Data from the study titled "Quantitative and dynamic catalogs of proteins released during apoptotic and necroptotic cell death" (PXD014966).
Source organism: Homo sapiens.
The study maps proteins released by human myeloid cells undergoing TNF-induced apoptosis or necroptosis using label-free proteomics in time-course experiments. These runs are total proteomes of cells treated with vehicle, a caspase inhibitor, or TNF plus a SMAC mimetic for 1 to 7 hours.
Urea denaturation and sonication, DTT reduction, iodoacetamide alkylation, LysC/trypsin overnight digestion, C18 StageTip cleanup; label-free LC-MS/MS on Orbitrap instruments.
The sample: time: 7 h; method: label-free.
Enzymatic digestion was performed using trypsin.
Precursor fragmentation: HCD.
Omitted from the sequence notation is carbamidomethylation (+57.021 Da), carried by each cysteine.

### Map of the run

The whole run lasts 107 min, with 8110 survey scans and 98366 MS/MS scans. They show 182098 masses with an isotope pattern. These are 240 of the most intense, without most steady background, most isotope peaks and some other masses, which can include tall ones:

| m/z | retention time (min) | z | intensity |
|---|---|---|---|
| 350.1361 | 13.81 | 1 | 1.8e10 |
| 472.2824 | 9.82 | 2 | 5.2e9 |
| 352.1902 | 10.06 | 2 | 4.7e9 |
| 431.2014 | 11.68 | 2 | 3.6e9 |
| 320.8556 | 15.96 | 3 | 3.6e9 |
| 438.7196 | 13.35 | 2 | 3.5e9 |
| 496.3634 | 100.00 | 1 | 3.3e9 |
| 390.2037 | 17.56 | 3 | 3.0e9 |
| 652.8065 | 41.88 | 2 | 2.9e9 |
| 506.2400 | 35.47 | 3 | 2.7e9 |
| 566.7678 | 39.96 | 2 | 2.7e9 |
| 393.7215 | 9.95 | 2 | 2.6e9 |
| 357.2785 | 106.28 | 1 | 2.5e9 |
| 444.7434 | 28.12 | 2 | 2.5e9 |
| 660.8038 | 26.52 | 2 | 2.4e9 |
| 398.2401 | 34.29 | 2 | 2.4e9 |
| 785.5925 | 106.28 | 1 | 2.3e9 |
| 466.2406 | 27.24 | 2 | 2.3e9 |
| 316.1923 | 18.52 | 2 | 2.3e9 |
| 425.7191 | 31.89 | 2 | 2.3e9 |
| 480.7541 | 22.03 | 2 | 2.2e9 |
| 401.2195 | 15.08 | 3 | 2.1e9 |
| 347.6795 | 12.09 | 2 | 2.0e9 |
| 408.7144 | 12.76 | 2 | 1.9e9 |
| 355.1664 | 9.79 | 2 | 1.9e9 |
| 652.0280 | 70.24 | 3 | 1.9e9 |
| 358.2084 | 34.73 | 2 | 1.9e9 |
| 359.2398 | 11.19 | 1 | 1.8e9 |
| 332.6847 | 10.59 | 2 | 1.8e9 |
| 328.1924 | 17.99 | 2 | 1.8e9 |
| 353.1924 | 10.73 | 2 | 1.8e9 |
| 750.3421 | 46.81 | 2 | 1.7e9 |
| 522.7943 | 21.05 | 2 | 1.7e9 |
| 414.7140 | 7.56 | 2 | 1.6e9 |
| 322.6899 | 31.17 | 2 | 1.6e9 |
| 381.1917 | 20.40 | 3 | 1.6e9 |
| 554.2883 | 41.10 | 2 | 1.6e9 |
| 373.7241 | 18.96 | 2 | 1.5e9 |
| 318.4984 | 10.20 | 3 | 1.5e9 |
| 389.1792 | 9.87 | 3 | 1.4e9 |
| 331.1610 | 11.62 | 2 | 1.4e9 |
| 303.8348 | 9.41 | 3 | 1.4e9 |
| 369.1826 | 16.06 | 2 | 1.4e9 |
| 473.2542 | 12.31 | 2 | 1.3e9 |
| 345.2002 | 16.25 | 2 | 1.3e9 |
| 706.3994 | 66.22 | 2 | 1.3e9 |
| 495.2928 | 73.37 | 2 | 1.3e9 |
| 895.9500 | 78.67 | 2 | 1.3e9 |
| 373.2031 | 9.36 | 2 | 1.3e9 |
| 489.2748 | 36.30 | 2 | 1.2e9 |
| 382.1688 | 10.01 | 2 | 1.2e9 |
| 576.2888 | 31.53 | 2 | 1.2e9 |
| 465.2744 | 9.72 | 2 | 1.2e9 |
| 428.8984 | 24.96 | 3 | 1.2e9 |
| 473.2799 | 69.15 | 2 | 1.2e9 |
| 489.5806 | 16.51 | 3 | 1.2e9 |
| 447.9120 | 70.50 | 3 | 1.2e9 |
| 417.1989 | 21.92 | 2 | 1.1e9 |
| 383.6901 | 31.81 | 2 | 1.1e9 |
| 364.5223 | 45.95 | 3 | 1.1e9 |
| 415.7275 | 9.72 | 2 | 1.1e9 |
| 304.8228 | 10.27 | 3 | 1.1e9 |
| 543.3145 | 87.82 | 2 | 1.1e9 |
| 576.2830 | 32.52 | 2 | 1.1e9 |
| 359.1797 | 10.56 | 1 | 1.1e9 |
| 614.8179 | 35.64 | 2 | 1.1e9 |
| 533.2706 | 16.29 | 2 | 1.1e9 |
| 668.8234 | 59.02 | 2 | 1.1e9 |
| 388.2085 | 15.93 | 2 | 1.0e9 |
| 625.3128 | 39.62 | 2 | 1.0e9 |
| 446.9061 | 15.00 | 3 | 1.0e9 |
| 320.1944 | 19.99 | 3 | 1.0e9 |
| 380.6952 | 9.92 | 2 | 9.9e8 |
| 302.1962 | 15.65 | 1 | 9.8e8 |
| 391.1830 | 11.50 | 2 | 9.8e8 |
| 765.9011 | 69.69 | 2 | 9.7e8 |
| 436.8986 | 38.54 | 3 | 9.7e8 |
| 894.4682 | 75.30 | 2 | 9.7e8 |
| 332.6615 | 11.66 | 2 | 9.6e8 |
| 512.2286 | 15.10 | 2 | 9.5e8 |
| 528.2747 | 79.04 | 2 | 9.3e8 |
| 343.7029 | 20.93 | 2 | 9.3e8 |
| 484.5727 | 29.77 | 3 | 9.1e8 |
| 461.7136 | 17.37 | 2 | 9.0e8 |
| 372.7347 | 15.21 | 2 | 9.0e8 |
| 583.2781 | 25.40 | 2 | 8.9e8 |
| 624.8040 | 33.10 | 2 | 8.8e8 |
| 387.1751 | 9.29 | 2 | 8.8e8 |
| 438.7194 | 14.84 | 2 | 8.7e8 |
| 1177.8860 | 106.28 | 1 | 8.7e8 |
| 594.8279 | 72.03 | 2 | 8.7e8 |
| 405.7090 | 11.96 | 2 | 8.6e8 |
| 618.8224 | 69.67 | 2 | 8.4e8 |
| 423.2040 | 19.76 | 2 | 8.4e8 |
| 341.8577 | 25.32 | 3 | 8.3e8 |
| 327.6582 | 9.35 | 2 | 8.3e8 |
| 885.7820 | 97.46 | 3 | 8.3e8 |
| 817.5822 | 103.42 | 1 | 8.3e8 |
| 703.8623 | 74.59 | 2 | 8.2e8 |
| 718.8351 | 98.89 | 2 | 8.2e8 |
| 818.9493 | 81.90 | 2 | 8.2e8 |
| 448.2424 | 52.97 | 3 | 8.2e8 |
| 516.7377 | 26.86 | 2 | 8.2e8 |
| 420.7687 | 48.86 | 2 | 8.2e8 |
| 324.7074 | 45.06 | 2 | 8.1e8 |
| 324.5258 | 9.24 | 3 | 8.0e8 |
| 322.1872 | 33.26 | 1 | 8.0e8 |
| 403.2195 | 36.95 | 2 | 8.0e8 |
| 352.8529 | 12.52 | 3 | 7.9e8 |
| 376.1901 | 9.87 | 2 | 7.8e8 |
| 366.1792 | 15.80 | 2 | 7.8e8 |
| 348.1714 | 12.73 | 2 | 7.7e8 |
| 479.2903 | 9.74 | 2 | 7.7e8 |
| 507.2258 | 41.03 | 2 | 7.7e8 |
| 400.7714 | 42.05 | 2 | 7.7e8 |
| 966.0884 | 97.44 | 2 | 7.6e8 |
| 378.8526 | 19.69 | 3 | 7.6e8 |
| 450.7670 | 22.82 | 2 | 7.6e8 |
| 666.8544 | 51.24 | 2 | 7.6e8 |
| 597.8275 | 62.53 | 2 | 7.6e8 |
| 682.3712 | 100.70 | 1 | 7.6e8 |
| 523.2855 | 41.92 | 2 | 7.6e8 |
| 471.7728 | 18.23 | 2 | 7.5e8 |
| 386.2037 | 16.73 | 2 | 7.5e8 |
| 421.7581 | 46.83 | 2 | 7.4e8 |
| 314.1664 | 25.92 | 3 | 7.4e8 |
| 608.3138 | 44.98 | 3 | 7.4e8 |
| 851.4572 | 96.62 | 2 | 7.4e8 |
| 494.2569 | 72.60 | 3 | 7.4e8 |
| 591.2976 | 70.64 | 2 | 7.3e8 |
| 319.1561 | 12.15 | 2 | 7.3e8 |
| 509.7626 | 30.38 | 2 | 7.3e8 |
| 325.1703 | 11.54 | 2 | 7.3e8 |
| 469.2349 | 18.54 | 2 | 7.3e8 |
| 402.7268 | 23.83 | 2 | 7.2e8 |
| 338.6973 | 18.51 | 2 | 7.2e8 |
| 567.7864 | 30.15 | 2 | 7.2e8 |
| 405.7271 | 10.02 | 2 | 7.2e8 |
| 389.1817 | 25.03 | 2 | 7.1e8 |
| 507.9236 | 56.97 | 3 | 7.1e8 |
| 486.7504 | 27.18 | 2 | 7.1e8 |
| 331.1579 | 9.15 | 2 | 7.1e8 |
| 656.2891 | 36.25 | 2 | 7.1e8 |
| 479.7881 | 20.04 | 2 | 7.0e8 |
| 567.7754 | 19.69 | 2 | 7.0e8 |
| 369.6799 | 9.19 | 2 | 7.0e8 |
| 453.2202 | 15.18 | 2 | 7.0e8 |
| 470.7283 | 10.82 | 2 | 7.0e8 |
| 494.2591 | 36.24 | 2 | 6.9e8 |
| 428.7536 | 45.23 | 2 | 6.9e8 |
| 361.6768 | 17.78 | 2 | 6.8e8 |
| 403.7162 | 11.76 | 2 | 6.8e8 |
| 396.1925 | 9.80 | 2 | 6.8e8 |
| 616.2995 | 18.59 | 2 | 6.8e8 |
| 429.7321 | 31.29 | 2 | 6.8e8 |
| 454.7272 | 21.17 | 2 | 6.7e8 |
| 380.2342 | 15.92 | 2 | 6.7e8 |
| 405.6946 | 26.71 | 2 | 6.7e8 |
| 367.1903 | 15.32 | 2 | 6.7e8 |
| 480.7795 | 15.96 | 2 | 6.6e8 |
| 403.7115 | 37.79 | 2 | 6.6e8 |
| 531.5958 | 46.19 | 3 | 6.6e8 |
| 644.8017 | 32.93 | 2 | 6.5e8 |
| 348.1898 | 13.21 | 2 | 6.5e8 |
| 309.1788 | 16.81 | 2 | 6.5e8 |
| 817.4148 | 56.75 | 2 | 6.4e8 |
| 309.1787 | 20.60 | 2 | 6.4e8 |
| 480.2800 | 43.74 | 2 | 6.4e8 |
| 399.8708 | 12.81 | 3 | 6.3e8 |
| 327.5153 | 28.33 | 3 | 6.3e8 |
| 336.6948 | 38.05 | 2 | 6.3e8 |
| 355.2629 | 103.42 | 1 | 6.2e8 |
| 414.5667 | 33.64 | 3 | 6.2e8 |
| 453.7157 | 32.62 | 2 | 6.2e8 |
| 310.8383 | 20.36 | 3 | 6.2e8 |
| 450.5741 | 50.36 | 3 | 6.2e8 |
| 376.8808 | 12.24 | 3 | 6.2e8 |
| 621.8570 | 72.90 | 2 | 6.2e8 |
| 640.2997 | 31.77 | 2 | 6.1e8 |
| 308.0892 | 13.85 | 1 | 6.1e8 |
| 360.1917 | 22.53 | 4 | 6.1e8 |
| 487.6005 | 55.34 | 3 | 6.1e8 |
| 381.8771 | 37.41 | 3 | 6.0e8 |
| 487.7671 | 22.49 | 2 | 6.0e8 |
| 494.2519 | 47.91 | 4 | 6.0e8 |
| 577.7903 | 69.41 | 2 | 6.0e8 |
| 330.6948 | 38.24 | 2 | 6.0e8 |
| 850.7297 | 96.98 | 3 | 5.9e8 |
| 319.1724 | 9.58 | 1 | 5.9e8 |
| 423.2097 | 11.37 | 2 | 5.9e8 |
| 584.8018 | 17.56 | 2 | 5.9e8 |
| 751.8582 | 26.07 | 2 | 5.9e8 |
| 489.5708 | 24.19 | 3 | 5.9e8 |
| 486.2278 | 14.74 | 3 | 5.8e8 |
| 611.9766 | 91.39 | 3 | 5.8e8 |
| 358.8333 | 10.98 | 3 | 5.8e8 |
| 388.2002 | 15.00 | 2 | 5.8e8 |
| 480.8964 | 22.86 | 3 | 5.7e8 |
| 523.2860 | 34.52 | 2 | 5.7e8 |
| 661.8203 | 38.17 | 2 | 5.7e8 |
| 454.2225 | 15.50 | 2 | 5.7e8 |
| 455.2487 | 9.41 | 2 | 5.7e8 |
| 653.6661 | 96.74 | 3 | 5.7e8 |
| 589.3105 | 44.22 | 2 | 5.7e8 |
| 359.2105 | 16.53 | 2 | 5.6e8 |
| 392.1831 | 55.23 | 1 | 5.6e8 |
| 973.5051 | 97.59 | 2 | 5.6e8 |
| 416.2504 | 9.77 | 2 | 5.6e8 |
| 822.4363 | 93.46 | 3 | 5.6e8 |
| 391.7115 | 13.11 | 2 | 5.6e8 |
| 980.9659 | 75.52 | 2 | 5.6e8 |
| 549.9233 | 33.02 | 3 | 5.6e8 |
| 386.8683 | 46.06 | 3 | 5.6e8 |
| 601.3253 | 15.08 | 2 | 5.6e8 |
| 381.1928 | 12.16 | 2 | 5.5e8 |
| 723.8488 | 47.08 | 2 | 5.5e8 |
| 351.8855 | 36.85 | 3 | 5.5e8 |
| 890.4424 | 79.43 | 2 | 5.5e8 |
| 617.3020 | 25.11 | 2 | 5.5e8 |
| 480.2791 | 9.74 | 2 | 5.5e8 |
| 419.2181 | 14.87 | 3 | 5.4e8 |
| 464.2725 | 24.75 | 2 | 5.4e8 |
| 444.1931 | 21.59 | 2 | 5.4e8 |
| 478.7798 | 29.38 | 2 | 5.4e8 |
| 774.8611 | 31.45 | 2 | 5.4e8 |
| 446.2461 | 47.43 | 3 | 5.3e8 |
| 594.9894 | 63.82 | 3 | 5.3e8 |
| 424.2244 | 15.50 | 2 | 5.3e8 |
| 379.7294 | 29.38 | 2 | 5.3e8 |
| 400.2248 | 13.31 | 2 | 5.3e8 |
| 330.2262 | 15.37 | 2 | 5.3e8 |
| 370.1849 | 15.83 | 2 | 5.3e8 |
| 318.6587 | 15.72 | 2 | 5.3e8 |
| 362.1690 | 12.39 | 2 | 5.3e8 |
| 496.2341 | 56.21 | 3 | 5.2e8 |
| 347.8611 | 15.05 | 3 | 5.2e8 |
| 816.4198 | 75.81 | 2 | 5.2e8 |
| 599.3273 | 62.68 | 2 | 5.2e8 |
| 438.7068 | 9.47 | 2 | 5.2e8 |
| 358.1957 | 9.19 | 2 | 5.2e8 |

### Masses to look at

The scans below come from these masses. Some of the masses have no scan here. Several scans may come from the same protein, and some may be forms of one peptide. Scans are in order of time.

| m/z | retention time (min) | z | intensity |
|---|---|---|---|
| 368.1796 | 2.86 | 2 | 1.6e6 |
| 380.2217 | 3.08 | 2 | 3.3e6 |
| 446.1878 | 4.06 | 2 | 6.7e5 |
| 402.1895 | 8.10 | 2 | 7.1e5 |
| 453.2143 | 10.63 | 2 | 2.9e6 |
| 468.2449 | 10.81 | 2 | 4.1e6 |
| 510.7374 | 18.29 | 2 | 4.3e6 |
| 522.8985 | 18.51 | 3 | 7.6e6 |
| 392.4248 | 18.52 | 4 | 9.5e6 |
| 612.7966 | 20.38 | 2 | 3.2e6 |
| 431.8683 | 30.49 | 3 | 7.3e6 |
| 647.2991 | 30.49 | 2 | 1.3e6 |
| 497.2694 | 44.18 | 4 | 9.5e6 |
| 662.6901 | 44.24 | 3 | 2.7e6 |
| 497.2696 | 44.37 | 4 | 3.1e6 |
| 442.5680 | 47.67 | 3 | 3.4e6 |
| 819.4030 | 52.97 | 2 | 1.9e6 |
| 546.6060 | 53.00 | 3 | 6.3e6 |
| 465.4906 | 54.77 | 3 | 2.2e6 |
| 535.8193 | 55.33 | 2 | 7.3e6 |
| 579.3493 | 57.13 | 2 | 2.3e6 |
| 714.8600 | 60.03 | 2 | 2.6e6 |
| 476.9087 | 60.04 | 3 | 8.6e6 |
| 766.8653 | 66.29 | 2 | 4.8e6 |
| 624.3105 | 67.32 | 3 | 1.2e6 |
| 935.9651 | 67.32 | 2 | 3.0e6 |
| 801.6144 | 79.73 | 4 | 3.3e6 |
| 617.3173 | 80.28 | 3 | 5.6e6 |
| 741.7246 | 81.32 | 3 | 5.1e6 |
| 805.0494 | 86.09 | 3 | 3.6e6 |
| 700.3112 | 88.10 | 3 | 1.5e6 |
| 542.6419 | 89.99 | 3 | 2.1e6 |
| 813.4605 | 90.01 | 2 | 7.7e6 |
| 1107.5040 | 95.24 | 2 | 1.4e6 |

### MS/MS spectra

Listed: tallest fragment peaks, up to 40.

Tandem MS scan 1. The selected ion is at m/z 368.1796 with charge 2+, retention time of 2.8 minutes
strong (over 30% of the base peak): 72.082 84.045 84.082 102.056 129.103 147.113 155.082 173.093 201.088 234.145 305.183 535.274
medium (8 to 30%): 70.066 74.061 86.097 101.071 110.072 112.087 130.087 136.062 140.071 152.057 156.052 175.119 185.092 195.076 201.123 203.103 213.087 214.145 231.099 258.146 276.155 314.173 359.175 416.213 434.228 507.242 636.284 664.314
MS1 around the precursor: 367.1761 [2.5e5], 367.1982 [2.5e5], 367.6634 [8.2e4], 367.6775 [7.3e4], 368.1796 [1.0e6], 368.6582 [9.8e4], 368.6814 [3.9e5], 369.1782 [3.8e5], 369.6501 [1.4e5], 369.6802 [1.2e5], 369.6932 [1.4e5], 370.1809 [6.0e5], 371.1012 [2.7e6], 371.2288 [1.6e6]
Fragment annotation: y1 (147.113), y2 (234.145), y3 (305.183), y4 (434.228), y5 (535.274), y6 (664.314), b2 (201.088), y1-H2O (129.103), y1-NH3 (130.087), y4-H2O (416.213), a2 (173.093), p-H2O^2 (359.175), immonium T (74.061), immonium E-H2O (84.045), immonium K-NH3 (84.082), immonium E (102.056)
Putative peptide: AETEASK
Reliability: near certain, 99%
Lower-ranked matches: none close

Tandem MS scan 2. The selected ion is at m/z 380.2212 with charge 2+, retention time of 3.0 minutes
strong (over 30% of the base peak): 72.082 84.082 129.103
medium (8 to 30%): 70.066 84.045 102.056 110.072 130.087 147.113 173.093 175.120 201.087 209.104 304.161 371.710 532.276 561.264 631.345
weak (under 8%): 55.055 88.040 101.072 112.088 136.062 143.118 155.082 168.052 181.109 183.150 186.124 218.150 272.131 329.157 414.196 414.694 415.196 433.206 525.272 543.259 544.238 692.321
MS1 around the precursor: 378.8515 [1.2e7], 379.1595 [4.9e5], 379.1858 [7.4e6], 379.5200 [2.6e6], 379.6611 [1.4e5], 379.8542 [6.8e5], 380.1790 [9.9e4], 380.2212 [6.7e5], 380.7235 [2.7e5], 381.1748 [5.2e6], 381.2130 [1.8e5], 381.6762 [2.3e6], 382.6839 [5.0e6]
Fragment annotation: y1 (147.113), y2 (218.150), y5 (532.276), y6 (631.345), y1-H2O (129.103), y1-NH3 (130.087), b5-NH3 (525.272), p-NH3^2 (371.710), internal-VENA (414.196), immonium V (72.082), immonium E-H2O (84.045), immonium K-NH3 (84.082), immonium E (102.056)
Putative peptide: KVENAAK
Reliability: near certain, 99%
Lower-ranked matches: none close

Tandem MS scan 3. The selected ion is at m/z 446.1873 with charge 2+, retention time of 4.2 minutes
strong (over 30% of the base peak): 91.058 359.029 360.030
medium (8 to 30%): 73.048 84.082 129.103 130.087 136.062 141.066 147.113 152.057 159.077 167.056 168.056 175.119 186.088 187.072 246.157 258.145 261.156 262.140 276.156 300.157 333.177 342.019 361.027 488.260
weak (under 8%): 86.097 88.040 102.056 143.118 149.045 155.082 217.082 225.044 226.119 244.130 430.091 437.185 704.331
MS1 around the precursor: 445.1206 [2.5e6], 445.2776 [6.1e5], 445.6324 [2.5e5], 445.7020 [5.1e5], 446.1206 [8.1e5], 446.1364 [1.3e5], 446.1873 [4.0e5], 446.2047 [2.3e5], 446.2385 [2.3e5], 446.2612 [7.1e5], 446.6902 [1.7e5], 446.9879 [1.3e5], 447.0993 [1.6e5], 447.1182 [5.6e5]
Fragment annotation: y1 (147.113), y2 (262.140), y1-H2O (129.103), y1-NH3 (130.087), y2-H2O (244.130), p-H2O^2 (437.185), immonium K-NH3 (84.082), immonium D (88.040), immonium E (102.056)
Putative peptide: QAADEDDK
Reliability: very likely, 90%
Lower-ranked matches: none close

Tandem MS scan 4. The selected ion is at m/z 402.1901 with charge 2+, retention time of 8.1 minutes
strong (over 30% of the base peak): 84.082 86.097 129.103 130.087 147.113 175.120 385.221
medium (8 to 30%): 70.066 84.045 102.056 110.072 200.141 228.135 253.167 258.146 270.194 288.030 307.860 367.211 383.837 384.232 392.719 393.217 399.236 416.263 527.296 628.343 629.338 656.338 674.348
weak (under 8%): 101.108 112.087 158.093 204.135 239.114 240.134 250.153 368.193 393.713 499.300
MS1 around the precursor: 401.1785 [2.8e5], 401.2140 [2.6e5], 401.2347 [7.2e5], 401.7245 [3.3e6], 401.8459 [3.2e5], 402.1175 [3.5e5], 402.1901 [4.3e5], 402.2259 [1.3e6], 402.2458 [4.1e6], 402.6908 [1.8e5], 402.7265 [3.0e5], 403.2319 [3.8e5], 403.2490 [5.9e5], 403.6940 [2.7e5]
Fragment annotation: nothing assigned
Putative peptide: unknown

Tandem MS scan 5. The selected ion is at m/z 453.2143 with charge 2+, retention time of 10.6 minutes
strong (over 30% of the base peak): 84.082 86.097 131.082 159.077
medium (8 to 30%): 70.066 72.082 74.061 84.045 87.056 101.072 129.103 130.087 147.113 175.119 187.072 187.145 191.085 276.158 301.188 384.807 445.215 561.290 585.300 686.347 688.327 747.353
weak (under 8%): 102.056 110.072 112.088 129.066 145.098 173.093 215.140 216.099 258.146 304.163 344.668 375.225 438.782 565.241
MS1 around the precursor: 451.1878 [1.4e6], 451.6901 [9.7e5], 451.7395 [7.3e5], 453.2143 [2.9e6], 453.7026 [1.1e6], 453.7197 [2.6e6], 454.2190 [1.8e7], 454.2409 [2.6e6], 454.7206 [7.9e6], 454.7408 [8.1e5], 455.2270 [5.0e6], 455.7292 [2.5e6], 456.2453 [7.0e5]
Fragment annotation: y1 (147.113), y2 (276.158), y3 (375.225), y5 (561.290), y7 (747.353), b2 (159.077), b3 (216.099), y1-H2O (129.103), y1-NH3 (130.087), y2-H2O (258.146), a2 (131.082), internal-AG-CO (101.072), internal-AG (129.066), internal-GE (187.072), immonium V (72.082), immonium E-H2O (84.045), immonium K-NH3 (84.082), immonium E (102.056)
Putative peptide: SAGEGEVEK
Reliability: near certain, 99%
Lower-ranked matches: none close

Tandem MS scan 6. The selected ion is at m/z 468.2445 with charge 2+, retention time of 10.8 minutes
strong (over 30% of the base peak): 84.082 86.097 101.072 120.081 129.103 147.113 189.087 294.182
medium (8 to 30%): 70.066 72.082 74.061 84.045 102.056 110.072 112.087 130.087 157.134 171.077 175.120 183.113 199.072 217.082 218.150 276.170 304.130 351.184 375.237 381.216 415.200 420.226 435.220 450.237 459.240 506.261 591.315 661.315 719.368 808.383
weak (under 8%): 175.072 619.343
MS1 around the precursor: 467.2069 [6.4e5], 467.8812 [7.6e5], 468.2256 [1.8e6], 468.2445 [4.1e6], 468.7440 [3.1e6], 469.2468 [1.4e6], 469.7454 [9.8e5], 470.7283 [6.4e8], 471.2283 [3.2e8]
Fragment annotation: y1 (147.113), y4 (435.220), y5 (506.261), y6 (619.343), y1-H2O (129.103), y1-NH3 (130.087), b2-NH3 (199.072), a1 (101.072), p-H2O^2 (459.240), immonium T (74.061), immonium Q-NH3 (84.045), immonium K-NH3 (84.082), immonium L/I (86.097)
Putative peptide: QSTLASSNK
Reliability: near certain, 99%
Lower-ranked matches: none close

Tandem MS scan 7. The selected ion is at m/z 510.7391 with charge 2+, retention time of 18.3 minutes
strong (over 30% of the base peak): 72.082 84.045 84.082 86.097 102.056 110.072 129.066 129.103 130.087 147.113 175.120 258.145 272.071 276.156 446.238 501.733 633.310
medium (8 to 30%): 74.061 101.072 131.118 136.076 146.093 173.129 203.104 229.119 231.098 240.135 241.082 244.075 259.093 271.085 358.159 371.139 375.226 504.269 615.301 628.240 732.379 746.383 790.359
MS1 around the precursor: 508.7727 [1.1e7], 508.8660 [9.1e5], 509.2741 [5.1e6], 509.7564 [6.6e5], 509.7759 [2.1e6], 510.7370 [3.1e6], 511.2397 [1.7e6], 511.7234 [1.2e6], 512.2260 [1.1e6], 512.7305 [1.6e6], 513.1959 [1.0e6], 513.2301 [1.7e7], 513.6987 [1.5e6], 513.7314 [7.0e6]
Fragment annotation: y1 (147.113), y2 (276.156), y3 (375.226), y4 (504.269), y5 (633.310), y6 (732.379), y1-H2O (129.103), y1-NH3 (130.087), y2-H2O (258.145), y5-H2O (615.301), b2-H2O (271.085), b2-NH3 (272.071), b3-NH3 (371.139), b5-H2O (628.240), a1 (101.072), p-H2O^2 (501.733), internal-VE (229.119), internal-EE-CO (231.098), internal-EE-H2O (241.082), internal-EE (259.093), internal-VEE (358.159), immonium V (72.082), immonium E-H2O (84.045), immonium K-NH3 (84.082), immonium E (102.056)
Putative peptide: QCVEEVEK
Reliability: near certain, 99%
Lower-ranked matches: none close

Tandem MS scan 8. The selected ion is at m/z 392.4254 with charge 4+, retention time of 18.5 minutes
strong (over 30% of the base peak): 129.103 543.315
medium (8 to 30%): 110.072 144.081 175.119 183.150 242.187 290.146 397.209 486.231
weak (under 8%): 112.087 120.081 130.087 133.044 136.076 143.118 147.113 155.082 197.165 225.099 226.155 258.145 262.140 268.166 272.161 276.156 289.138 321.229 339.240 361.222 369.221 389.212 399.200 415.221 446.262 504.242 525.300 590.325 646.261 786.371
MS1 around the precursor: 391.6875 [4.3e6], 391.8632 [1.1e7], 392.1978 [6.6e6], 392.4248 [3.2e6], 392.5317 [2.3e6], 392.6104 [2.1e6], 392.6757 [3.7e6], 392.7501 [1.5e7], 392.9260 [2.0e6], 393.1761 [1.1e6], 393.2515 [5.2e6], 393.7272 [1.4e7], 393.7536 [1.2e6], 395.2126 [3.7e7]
Fragment annotation: y1 (147.113), y2 (262.140), y3 (399.200), y4 (486.231), y5 (646.261), b5^2 (289.138), y1-H2O (129.103), y1-NH3 (130.087), a2 (183.150), immonium H (110.072), immonium C(cam) (133.044)
Putative peptide: PIDNHACLCSHDK
Reliability: very likely, 90%
Lower-ranked matches: none close

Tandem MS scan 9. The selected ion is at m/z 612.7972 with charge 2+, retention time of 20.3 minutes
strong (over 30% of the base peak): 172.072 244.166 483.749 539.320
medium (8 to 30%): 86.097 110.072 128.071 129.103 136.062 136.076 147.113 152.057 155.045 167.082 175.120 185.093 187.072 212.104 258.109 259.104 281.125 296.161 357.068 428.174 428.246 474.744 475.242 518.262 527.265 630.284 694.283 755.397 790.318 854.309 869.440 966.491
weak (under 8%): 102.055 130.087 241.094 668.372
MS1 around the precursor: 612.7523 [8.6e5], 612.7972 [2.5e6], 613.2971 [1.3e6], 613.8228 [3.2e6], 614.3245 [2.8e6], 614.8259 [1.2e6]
Fragment annotation: y1 (147.113), y2 (244.166), y5 (539.320), y7 (755.397), y8 (869.440), y9 (966.491), y9^2 (483.749), y10^2 (527.265), b2 (172.072), b3 (259.104), y1-H2O (129.103), y1-NH3 (130.087), y9-H2O^2 (474.744), y10-H2O^2 (518.262), b2-NH3 (155.045), b3-H2O (241.094), internal-SP-H2O (167.082), internal-SP (185.093), internal-PN (212.104), internal-PPT (296.161), immonium E (102.055), y9-H2O^2 13C (475.242)
Putative peptide: GNSPNSEPPTPK
Reliability: near certain, 99%
Lower-ranked matches: none close

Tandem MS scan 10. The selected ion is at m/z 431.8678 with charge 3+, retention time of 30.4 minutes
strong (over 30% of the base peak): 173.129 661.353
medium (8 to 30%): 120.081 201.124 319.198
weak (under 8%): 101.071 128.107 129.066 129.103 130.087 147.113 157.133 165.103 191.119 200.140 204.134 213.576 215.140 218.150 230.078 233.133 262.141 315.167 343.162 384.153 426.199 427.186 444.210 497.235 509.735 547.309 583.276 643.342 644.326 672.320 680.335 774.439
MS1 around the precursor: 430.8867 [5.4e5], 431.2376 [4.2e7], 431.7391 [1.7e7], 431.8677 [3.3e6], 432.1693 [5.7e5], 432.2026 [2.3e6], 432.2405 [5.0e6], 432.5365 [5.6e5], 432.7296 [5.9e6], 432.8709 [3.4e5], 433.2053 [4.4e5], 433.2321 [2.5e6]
Fragment annotation: y1 (147.113), y2 (262.141), y8^2 (509.735), y9^2 (583.276), b2 (129.066), y1-H2O (129.103), y1-NH3 (130.087), a2 (101.071), immonium F (120.081)
Putative peptide: GAFCEVRPDDK
Reliability: very likely, 90%
Lower-ranked matches: none close
Apparently also in the isolation window: SLNDITAK (2+, m/z 431.24): b2 (201.124), y2 (218.150), b3 (315.167), y3 (319.198), y5 (547.309), b6 (644.326), y6 (661.353), y7 (774.439)

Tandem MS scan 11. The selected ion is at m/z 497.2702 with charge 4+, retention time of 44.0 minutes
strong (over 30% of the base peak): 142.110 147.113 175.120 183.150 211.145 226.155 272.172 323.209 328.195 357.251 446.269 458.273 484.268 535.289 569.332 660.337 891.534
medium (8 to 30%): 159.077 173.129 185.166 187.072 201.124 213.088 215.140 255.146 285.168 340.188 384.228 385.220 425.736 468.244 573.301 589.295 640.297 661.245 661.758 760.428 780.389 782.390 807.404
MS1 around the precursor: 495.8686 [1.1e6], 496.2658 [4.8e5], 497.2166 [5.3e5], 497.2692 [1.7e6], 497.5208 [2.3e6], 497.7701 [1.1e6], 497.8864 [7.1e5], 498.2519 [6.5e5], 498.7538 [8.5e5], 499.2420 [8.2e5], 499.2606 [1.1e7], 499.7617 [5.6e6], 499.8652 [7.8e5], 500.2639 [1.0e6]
Fragment annotation: y1 (147.113), y3 (357.251), y5 (569.332), y5^2 (285.168), y8 (891.534), y8^2 (446.269), b2 (211.145), b3 (340.188), b4 (468.244), b6 (640.297), a2 (183.150), internal-PKP (323.209), internal-PPKPD (535.289)
Putative peptide: PLEQGDETPKPPKPDPLK
Reliability: very likely, 90%
Lower-ranked matches: none close

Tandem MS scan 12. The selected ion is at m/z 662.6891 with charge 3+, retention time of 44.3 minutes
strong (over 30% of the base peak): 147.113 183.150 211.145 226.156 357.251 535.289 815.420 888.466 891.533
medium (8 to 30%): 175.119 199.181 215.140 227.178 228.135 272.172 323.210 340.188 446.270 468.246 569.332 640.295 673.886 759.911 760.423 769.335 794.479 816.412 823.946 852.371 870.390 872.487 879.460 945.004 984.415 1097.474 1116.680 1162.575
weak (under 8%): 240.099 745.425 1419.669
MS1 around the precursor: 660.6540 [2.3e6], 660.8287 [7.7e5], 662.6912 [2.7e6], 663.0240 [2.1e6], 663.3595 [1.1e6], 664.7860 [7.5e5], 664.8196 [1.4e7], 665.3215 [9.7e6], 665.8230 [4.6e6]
The same neutral mass as scan 11, at another charge and at about the same time. The peaks in common include scan 11's b3, b4, b6, y1, y3, y5, y8 and y8^2.
Fragment annotation: y1 (147.113), y3 (357.251), y5 (569.332), y7 (794.479), y8 (891.533), y8^2 (446.270), y10 (1116.680), y12^2 (673.886), y14^2 (759.911), y15^2 (823.946), y16^2 (888.466), y17^2 (945.004), b2 (211.145), b3 (340.188), b4 (468.246), b6 (640.295), b7 (769.335), b8 (870.390), y16-H2O^2 (879.460), b8-H2O (852.371), a2 (183.150), internal-PK (226.156), internal-PKP (323.210), internal-PPKPD (535.289)
Putative peptide: PLEQGDETPKPPKPDPLK
Reliability: near certain, 99%
Lower-ranked matches: none close

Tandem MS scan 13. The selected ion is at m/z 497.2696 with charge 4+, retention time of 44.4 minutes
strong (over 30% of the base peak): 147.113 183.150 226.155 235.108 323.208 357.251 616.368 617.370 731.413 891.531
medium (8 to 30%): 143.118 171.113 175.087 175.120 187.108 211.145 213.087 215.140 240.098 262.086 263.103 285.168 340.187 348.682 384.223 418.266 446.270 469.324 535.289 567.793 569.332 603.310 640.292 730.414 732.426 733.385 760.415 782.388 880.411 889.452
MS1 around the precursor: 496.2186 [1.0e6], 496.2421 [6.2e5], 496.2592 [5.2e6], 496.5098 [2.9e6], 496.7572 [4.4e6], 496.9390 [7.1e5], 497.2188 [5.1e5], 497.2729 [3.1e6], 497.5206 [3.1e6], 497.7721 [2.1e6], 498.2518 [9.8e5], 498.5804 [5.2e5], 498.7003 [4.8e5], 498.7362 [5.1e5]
Same precursor as scan 11 and at about the same time. The peaks in common include scan 11's b3, b6, y1, y3, y5, y5^2, y8 and y8^2.
Fragment annotation: y1 (147.113), y3 (357.251), y5 (569.332), y5^2 (285.168), y8 (891.531), y8^2 (446.270), b2 (211.145), b3 (340.187), b6 (640.292), a2 (183.150), internal-PKP (323.208), internal-PPKPD (535.289)
Putative peptide: PLEQGDETPKPPKPDPLK
Reliability: very likely, 90%
Lower-ranked matches: none close

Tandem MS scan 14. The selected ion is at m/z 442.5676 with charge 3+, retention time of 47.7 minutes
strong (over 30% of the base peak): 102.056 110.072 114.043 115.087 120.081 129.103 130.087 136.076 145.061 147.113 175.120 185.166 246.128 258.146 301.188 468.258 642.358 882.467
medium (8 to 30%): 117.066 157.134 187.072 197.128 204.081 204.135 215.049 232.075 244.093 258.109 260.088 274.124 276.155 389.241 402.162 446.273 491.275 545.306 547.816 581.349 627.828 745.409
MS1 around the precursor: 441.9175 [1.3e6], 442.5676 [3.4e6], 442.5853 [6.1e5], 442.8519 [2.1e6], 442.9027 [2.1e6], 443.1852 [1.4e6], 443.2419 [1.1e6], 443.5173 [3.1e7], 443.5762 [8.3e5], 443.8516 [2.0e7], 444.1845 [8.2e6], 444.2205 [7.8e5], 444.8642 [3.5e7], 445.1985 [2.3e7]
Fragment annotation: y1 (147.113), y2 (276.155), y3 (389.241), y6 (745.409), y7 (882.467), y8^2 (491.275), y9^2 (547.816), y10^2 (627.828), b2 (232.075), y1-H2O (129.103), y1-NH3 (130.087), y2-H2O (258.146), a2 (204.081), immonium E (102.056), immonium H (110.072)
Putative peptide: ACLVHNELLEK
Reliability: near certain, 99%
Lower-ranked matches: none close

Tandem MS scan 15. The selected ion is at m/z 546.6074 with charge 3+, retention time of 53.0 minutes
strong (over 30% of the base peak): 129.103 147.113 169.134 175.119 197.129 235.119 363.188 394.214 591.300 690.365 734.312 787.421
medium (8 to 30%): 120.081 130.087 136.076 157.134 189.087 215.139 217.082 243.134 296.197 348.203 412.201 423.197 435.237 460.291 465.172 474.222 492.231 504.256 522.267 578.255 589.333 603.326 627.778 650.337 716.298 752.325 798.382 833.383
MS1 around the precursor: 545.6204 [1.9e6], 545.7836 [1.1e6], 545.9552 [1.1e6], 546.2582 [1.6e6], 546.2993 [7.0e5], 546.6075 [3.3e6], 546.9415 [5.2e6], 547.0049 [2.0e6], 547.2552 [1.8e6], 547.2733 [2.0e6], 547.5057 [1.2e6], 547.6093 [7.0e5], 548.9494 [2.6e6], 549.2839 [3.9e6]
Fragment annotation: y1 (147.113), y3 (363.188), y4 (492.231), y5 (591.300), y6 (690.365), y7 (787.421), y7^2 (394.214), b4 (465.172), b5 (578.255), b7 (752.325), y1-H2O (129.103), y1-NH3 (130.087), y4-H2O (474.222), y8-NH3^2 (435.237), y10-NH3^2 (522.267), b7-H2O (734.312), b8-H2O (833.383), internal-VP-CO (169.134), internal-ES-CO (189.087), internal-VP (197.129), internal-ES (217.082), internal-PH (235.119), internal-VPV (296.197), internal-PHL (348.203)
Putative peptide: DDPHLSSVPVVESEK
Reliability: near certain, 99%
Lower-ranked matches: none close

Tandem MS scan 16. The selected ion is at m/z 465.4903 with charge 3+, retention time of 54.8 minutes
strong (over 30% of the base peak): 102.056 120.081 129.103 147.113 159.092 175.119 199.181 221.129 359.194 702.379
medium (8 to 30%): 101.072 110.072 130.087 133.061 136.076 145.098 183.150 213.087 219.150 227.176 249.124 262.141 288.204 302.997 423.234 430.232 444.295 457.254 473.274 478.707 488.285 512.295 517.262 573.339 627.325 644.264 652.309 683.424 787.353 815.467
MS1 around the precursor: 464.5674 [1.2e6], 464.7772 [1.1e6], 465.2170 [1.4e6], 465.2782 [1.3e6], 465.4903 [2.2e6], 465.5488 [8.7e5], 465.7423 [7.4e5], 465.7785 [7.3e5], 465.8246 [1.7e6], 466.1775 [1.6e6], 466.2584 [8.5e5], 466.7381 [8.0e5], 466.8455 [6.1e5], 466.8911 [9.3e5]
Fragment annotation: y1 (147.113), y2 (262.141), y3 (359.194), y4 (430.232), y5 (517.262), y1-H2O (129.103), y1-NH3 (130.087), immonium E (102.056), immonium F (120.081)
Putative peptide: DCCFEISAPDK and an iron(III) ion in place of three protons (+52.911 Da), position not fixed by the fragments
Reliability: very likely, 90%
Lower-ranked matches: none close

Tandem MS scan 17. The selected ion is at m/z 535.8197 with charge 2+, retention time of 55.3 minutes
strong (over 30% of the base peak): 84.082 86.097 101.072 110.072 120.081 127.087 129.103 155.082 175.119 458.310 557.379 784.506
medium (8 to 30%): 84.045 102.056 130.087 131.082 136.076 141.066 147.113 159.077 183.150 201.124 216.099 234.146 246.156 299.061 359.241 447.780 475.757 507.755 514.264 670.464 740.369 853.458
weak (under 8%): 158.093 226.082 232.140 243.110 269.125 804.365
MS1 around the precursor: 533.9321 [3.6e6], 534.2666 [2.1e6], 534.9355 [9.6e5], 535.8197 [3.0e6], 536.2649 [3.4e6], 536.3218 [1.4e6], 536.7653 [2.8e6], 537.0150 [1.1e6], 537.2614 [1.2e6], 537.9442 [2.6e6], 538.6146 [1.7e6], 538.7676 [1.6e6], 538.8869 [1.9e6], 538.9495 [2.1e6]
Fragment annotation: y1 (175.119), y2 (246.156), y3 (359.241), y4 (458.310), y5 (557.379), y6 (670.464), y7 (784.506), b2 (159.077), b5 (514.264), y1-NH3 (158.093), b2-H2O (141.066), b3-H2O (269.125), a2 (131.082), internal-SQ (216.099), internal-QN (243.110), immonium Q-NH3 (84.045), immonium L/I (86.097), immonium Q (101.072)
Putative peptide: ASQNLVVLAR
Reliability: near certain, 99%
Lower-ranked matches: none close

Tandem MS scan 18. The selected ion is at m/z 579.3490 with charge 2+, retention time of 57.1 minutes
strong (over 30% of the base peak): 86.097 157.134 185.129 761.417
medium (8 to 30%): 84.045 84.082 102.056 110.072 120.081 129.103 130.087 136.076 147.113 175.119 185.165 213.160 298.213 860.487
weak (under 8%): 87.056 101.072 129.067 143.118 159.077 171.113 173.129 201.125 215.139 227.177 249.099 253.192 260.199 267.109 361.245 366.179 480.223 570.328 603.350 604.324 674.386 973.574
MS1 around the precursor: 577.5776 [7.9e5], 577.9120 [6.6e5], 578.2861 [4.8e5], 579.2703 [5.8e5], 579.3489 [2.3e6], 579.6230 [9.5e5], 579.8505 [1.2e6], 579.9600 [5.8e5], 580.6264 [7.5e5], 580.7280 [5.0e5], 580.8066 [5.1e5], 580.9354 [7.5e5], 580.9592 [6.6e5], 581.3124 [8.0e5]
Fragment annotation: y1 (147.113), y2 (260.199), y3 (361.245), y5 (603.350), y6 (674.386), y7 (761.417), y8 (860.487), y9 (973.574), b2 (185.129), b3 (298.213), y1-H2O (129.103), y1-NH3 (130.087), a2 (157.134), internal-SA (159.077), internal-LV-CO (185.165), internal-LV (213.160), internal-TL (215.139), internal-LL (227.177), immonium Q-NH3 (84.045), immonium K-NH3 (84.082), immonium L/I (86.097), immonium N (87.056), immonium Q (101.072)
Putative peptide: ALLVSANQTLK
Reliability: near certain, 99%
Lower-ranked matches: none close

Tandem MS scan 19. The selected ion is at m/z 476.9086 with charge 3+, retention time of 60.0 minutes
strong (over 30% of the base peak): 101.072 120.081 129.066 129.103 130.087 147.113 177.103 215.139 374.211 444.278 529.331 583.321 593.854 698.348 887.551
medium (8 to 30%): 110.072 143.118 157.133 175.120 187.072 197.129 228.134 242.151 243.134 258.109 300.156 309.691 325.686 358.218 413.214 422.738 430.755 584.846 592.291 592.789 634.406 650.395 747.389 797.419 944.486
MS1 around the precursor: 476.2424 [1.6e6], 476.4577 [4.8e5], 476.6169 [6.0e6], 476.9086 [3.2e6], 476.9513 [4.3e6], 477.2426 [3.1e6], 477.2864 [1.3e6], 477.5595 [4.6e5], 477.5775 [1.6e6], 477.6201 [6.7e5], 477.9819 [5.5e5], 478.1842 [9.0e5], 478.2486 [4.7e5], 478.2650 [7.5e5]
Fragment annotation: y1 (147.113), y3 (413.214), y5 (583.321), y6 (698.348), y7 (797.419), y8 (944.486), b2 (129.066), b3 (228.134), y1-H2O (129.103), y1-NH3 (130.087), y10-H2O^2 (592.291), y10-NH3^2 (592.789), a2 (101.072), internal-QE (258.109), immonium H (110.072), immonium F (120.081)
Putative peptide: AGVQEFVDGLHEK
Reliability: near certain, 99%
Lower-ranked matches: none close

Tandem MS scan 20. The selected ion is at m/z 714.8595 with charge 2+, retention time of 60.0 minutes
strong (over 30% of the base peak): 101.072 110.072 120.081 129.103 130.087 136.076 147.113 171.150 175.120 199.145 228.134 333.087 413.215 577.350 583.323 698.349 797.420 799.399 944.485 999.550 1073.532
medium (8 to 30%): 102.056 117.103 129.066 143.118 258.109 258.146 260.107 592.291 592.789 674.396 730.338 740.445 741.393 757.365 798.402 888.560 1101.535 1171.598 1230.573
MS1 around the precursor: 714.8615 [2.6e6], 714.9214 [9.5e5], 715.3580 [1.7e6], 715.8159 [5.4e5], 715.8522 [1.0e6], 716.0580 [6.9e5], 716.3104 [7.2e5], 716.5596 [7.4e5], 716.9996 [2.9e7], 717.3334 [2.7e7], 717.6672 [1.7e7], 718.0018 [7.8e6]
The same neutral mass as scan 19, at another charge and at about the same time. Shared peaks include scan 19's b2, b3, y1, y3, y5, y6, y7 and y8.
Fragment annotation: y1 (147.113), y3 (413.215), y5 (583.323), y6 (698.349), y7 (797.420), y8 (944.485), y9 (1073.532), b2 (129.066), b3 (228.134), y1-H2O (129.103), y1-NH3 (130.087), y2-H2O (258.146), y10-H2O^2 (592.291), y10-NH3^2 (592.789), a2 (101.072), internal-QE (258.109), immonium E (102.056), immonium H (110.072), immonium F (120.081)
Putative peptide: AGVQEFVDGLHEK
Reliability: near certain, 99%
Lower-ranked matches: none close

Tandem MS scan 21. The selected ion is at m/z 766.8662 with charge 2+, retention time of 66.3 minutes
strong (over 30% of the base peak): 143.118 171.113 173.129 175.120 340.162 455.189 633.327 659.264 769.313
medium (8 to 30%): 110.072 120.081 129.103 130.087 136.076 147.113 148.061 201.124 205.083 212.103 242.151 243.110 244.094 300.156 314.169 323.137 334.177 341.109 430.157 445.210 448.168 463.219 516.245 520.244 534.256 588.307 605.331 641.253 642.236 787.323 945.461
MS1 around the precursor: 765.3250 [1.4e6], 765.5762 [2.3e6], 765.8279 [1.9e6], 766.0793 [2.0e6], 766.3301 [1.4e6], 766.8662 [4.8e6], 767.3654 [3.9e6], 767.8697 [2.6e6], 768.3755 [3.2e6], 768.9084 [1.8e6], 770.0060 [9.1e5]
Fragment annotation: y1 (148.061), y2 (205.083), y4 (448.168), y6 (659.264), y7 (787.323), b2 (171.113), b3 (300.156), b4 (463.219), b5 (520.244), b6 (633.327), y4-H2O (430.157), y6-H2O (641.253), y6-NH3 (642.236), y7-H2O (769.313), b4-H2O (445.210), a2 (143.118), a6 (605.331), internal-PN (212.103), internal-IQ (242.151), internal-NQ (243.110), internal-QD (244.094), internal-YGL (334.177), internal-QPN (340.162), internal-PNQD (455.189), immonium Y (136.076)
Putative peptide: AVEYGLIQPNQDGE
Reliability: near certain, 99%
Lower-ranked matches: none close

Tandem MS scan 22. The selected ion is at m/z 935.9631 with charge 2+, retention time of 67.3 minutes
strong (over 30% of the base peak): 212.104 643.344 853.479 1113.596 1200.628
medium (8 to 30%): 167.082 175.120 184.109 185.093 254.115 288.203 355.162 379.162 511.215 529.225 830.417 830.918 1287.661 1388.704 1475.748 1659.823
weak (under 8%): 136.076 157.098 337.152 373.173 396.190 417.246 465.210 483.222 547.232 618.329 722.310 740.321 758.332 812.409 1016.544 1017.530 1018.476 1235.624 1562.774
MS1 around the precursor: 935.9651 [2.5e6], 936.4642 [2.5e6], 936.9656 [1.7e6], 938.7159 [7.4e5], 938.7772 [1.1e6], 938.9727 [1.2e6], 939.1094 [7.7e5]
Fragment annotation: y1 (175.120), y2 (288.203), y3 (417.246), y5 (643.344), y7 (853.479), y8 (1016.544), y9 (1113.596), y10 (1200.628), y11 (1287.661), y12 (1388.704), y13 (1475.748), y14 (1562.774), y15 (1659.823), y15^2 (830.417), b2 (212.104), b4 (396.190), b5 (483.222), b8 (758.332), b4-NH3 (379.162), b5-H2O (465.210), b8-H2O (740.321), a2 (184.109), internal-PS-CO (157.098), internal-PS-H2O (167.082), internal-PS (185.093), internal-PSST (373.173), immonium Y (136.076), y15^2 13C (830.918)
Putative peptide: PNPSSTSSPYPLPEEIR
Reliability: near certain, 99%
Lower-ranked matches: none close

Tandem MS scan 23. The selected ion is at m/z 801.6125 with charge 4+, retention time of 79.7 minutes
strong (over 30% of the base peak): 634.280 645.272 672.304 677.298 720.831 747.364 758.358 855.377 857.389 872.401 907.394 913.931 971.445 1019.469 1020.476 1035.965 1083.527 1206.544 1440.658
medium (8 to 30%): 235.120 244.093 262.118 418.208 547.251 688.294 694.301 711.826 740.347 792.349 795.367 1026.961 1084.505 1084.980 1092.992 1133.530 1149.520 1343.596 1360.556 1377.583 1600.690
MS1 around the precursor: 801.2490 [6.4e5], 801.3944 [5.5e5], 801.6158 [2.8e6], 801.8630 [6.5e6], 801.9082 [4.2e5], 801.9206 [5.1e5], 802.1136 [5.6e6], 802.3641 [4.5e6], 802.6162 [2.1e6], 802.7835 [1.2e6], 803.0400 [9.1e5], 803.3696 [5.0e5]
Fragment annotation: y3 (418.208), y4 (547.251), y5 (634.280), y6 (747.364), y7 (907.394), y8 (1020.476), y9 (1149.520), y10 (1206.544), y11 (1343.596), y11^2 (672.304), y12 (1440.658), y12^2 (720.831), y13 (1600.690), y14^2 (857.389), y15^2 (913.931), y16^2 (971.445), y17^2 (1035.965), y18^2 (1092.992), b5 (645.272), b6 (758.358), b7 (872.401), b8 (1019.469), b11 (1377.583), y12-H2O^2 (711.826), y17-H2O^2 (1026.961), b6-H2O (740.347), b7-NH3 (855.377), b11-NH3 (1360.556), internal-PH (235.120), internal-NE (244.093), internal-NF (262.118), internal-PHGELC (694.301)
Putative peptide: KEEEELNFNEDILCPHGELCISENER
Reliability: near certain, 99%
Lower-ranked matches: none close

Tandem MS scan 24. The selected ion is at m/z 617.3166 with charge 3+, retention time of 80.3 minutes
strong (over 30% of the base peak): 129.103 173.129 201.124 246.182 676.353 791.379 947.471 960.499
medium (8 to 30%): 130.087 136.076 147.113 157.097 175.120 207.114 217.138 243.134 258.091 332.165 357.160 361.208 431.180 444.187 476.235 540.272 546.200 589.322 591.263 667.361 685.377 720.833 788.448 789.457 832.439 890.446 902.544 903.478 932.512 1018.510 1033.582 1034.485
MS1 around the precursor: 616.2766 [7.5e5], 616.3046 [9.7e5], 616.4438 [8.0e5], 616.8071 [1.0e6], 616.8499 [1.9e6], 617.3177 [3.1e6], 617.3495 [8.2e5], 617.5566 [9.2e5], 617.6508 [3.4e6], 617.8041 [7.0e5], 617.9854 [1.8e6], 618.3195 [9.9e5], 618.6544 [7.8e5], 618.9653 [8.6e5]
Fragment annotation: y1 (147.113), y2 (246.182), y3 (361.208), y4 (476.235), y5 (589.322), y6 (676.353), y7 (791.379), y8 (890.446), y9 (947.471), y10 (1018.510), b6 (685.377), b7 (832.439), b8 (903.478), b9 (960.499), y1-H2O (129.103), y1-NH3 (130.087), b6-H2O (667.361), internal-GV (157.097), internal-SL-CO (173.129), internal-SL (201.124), internal-PC (258.091), internal-PCV (357.160), internal-DSLD (431.180), internal-PCVSF (591.263)
Putative peptide: KLPCVSFAGVDSLDDVK
Reliability: near certain, 99%
Lower-ranked matches: none close

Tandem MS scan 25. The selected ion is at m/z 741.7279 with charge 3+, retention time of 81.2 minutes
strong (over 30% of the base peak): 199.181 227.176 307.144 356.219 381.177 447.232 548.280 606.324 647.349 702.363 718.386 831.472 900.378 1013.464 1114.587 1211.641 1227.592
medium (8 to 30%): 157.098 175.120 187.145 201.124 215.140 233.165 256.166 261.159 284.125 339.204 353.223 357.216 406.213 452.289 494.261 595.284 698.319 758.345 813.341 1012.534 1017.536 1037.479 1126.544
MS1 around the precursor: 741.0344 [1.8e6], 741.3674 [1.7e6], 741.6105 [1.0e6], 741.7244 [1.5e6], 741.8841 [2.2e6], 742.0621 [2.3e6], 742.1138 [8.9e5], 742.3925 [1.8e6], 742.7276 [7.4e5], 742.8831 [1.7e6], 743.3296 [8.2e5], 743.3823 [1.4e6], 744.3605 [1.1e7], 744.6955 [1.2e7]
Fragment annotation: y1 (175.120), y4 (447.232), y5 (548.280), y6 (647.349), y7 (718.386), y8 (831.472), y10 (1017.536), y11 (1114.587), y12 (1211.641), y12^2 (606.324), b2 (227.176), b3 (356.219), b10 (1012.534), a2 (199.181), internal-SL (201.124), internal-PGE (284.125), internal-PPGE (381.177), internal-PPGEL (494.261)
Putative peptide: ILEVGGSLQDPPGELAVTANSR
Reliability: near certain, 99%
Lower-ranked matches: none close
Apparently also in the isolation window: GVVTLLSDYEVCK (2+, m/z 741.88): b2 (157.098), b3 (256.166), y2 (307.144), b4 (357.216), y3 (406.213), y5 (698.319), y7 (900.378), y8 (1013.464), y9 (1126.544), y10 (1227.592)

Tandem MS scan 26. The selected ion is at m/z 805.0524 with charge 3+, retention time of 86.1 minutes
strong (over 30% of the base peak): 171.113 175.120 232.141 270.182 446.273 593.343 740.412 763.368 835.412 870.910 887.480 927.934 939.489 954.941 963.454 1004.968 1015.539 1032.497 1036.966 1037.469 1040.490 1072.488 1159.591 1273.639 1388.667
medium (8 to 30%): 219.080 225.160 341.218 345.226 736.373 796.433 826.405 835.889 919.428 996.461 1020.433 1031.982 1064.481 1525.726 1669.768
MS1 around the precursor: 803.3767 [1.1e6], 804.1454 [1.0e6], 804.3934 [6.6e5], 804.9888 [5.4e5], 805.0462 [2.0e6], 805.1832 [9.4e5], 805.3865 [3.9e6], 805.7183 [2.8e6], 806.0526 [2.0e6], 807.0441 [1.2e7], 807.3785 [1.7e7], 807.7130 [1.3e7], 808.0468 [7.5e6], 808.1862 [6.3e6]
Fragment annotation: y1 (175.120), y2 (232.141), y3 (345.226), y4 (446.273), y5 (593.343), y6 (740.412), y7 (887.480), y8 (1015.539), y10 (1159.591), y11 (1273.639), y12 (1388.667), y13 (1525.726), y13^2 (763.368), y15 (1669.768), y16^2 (870.910), y17^2 (927.934), y18^2 (963.454), y19^2 (1036.966), y20^2 (1072.488), b2 (171.113), b3 (270.182), b4 (341.218), y18-NH3^2 (954.941), y19-CH4SO^2 (1004.968), y20-CH4SO^2 (1040.490), internal-AM[Oxidation] (219.080), y19^2 13C (1037.469)
Putative peptide: GLVAM[Oxidation]ANAGSHDNGSQFFFTLGR
Reliability: near certain, 99%
Lower-ranked matches: none close

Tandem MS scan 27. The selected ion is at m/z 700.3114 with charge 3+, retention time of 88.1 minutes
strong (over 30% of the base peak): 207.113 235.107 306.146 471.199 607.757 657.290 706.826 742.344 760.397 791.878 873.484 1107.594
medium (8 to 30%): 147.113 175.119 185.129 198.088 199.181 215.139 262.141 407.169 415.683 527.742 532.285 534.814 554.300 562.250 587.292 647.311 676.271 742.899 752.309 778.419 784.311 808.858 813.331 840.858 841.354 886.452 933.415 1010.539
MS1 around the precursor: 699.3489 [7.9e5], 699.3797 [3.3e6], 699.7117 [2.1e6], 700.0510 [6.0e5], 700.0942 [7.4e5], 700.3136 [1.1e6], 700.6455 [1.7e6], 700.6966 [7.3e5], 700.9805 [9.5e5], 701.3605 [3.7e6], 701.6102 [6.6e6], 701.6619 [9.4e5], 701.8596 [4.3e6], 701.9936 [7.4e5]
Fragment annotation: y1 (147.113), y2 (262.141), y13^2 (784.311), y14^2 (840.858), b2 (235.107), b3 (306.146), y13-CH4SO^2 (752.309), y14-CH4SO^2 (808.858), a2 (207.113), y14^2 13C (841.354)
Putative peptide: SFALLFDDIDHNM[Oxidation]CAADK
Reliability: very likely, 90%
Lower-ranked matches: none close

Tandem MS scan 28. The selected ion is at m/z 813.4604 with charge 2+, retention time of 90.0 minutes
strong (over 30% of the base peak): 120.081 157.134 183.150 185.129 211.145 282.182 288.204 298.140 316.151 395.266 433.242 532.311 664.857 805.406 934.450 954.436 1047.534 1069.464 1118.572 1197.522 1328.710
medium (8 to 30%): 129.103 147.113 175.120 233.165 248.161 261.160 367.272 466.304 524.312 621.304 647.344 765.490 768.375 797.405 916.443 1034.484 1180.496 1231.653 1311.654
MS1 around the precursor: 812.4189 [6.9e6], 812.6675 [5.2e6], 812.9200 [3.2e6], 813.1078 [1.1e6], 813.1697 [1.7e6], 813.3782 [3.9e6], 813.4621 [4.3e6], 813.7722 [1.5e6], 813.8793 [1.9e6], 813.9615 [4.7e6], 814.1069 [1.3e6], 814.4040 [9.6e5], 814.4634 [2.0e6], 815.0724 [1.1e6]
Fragment annotation: y1 (147.113), y2 (248.161), y4 (433.242), y5 (532.311), y6 (647.344), y8 (805.406), y9 (934.450), y10 (1047.534), y11 (1118.572), y12 (1231.653), y13 (1328.710), y13^2 (664.857), b2 (185.129), b4 (395.266), y1-H2O (129.103), y9-H2O (916.443), a2 (157.134), a4 (367.272), internal-IP-CO (183.150), internal-IP (211.145), internal-PLA (282.182), internal-TDV-H2O (298.140), internal-TDV (316.151), internal-PLALE (524.312)
Putative peptide: ALIPLALEGTDVGQTK
Reliability: near certain, 99%
Lower-ranked matches: none close

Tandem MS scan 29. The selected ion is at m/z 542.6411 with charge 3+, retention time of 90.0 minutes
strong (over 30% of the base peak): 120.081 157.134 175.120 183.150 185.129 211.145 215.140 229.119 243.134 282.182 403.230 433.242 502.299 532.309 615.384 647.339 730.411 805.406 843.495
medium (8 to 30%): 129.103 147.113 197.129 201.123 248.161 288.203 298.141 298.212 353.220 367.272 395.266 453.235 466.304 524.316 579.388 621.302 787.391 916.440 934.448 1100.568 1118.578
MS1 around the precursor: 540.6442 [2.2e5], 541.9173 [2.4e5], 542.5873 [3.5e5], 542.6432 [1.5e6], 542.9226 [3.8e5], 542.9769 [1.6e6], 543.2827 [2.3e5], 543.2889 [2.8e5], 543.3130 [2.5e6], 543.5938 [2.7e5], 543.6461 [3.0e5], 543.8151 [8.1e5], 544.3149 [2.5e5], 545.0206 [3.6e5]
Same neutral mass as scan 28, in a different charge state and at about the same time. Shared peaks include scan 28's y1, y2, y4, y5, y6, y8, y9 and y11.
Fragment annotation: y1 (147.113), y2 (248.161), y4 (433.242), y5 (532.309), y6 (647.339), y8 (805.406), y9 (934.448), y11 (1118.578), b2 (185.129), b3 (298.212), b4 (395.266), b6 (579.388), y1-H2O (129.103), y8-H2O (787.391), y9-H2O (916.440), y11-H2O (1100.568), a2 (157.134), a4 (367.272), internal-PLA (282.182)
Putative peptide: ALIPLALEGTDVGQTK
Reliability: near certain, 99%
Lower-ranked matches: none close
Apparently also in the isolation window: EIIDLVLDR (2+, m/z 543.31): y1 (175.120), b2 (243.134), y3 (403.230), y4 (502.299), y5 (615.384), y6 (730.411), y7 (843.495)

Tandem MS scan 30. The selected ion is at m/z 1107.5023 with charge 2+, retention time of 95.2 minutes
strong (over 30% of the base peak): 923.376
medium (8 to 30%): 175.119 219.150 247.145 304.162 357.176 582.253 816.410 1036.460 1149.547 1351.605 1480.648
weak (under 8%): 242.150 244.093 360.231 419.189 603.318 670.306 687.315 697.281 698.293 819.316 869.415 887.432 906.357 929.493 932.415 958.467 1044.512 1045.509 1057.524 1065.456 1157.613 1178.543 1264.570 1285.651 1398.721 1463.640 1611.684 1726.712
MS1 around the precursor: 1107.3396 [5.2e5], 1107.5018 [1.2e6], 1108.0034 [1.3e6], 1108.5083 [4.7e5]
Fragment annotation: y1 (175.119), y2 (304.162), y3 (419.189), y4 (582.253), y5 (697.281), y7 (923.376), y8 (1036.460), y9 (1149.547), y10 (1264.570), y11 (1351.605), y12 (1480.648), y13 (1611.684), y14 (1726.712), b2 (247.145), b3 (360.231), b5 (603.318), b9 (1065.456), b10 (1178.543), y7-NH3 (906.357), b8-H2O (932.415), a2 (219.150), internal-LQ (242.150), internal-QD (244.093), internal-LQD (357.176)
Putative peptide: FVLQDMESDIIPEDYDER
Reliability: near certain, 99%
Lower-ranked matches: none close

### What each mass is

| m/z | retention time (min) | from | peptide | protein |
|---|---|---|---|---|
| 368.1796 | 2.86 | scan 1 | AETEASK | UNC45A |
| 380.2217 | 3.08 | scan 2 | KVENAAK | CWC27 |
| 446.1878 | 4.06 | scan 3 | QAADEDDK | PRRC2A |
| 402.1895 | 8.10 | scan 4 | no label | - |
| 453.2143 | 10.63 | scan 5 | SAGEGEVEK | CWC27 |
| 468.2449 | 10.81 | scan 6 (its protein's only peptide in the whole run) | QSTLASSNK | ZNF280D (rests on one peptide) |
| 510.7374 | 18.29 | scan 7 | QCVEEVEK | ABR |
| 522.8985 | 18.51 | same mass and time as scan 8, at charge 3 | PIDNHACLCSHDK | USP48 |
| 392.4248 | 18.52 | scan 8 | PIDNHACLCSHDK | USP48 |
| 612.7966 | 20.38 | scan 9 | GNSPNSEPPTPK | PRRC2A |
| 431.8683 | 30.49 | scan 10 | GAFCEVRPDDK | OGA |
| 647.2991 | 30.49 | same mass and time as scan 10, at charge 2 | GAFCEVRPDDK | OGA |
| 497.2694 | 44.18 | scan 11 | PLEQGDETPKPPKPDPLK | PRRC2A |
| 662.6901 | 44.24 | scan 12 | PLEQGDETPKPPKPDPLK | PRRC2A |
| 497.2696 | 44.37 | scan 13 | PLEQGDETPKPPKPDPLK | PRRC2A |
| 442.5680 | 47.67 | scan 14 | ACLVHNELLEK | TASOR |
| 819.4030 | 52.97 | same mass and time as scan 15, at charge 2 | DDPHLSSVPVVESEK | CWC27 |
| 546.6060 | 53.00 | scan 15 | DDPHLSSVPVVESEK | CWC27 |
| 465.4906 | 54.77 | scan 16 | DCCFEISAPDK, carrying an iron(III) ion in place of three protons (+52.911 Da) at an undetermined site | SKAP2 |
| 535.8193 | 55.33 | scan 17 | ASQNLVVLAR | UNC45A |
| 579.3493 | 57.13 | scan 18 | ALLVSANQTLK | USP48 |
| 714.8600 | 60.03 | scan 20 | AGVQEFVDGLHEK | TASOR |
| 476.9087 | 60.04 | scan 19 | AGVQEFVDGLHEK | TASOR |
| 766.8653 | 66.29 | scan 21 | AVEYGLIQPNQDGE | UNC45A |
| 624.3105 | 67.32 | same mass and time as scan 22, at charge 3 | PNPSSTSSPYPLPEEIR | SKAP2 |
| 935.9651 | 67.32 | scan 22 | PNPSSTSSPYPLPEEIR | SKAP2 |
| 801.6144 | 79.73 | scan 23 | KEEEELNFNEDILCPHGELCISENER | USP48 |
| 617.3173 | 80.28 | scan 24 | KLPCVSFAGVDSLDDVK | TASOR |
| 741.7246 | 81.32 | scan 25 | ILEVGGSLQDPPGELAVTANSR | UNC45A |
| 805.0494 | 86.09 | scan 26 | GLVAM[Oxidation]ANAGSHDNGSQFFFTLGR | CWC27 |
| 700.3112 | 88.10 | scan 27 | SFALLFDDIDHNM[Oxidation]CAADK | OGA |
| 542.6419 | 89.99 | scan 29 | ALIPLALEGTDVGQTK | UNC45A |
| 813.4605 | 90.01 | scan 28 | ALIPLALEGTDVGQTK | UNC45A |
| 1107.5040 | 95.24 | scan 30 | FVLQDMESDIIPEDYDER | SKAP2 |

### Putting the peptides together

- Scans 1, 17, 21, 25, 28 and 29: 5 peptides of Protein unc-45 homolog A (UNC45A, Q9H3U1). These scans cover residues 77-83, 174-183, 347-368, 692-707 and 931-944 of its 944 residues.
- Scans 2, 5, 15 and 26: 4 peptides of Spliceosome-associated protein CWC27 homolog (CWC27, Q6UX04). These scans cover residues 97-119, 238-252, 299-307 and 334-340 of its 472 residues.
- Scans 3, 9, 11, 12 and 13: 3 peptides of Protein PRRC2A (PRRC2A, P48634). These scans cover residues 378-389, 812-819 and 968-985 of its 2157 residues.
- Scans 8, 18 and 23: 3 peptides of Ubiquitin carboxyl-terminal hydrolase 48 (USP48, Q86UV5). These scans cover residues 506-518, 639-664 and 946-956 of its 1035 residues.
- Scans 10 and 27: 2 peptides of Protein O-GlcNAcase (OGA, O60502). These scans cover residues 168-185 and 875-885 of its 916 residues.
- Scans 14, 19, 20 and 24: 3 peptides of Protein TASOR (TASOR, Q9UK61). These scans cover residues 148-158, 1072-1084 and 1299-1315 of its 1670 residues.
- Scans 16, 22 and 30: 3 peptides of Src kinase-associated phosphoprotein 2 (SKAP2, O75563). These scans cover residues 2-18, 184-194 and 216-233 of its 359 residues.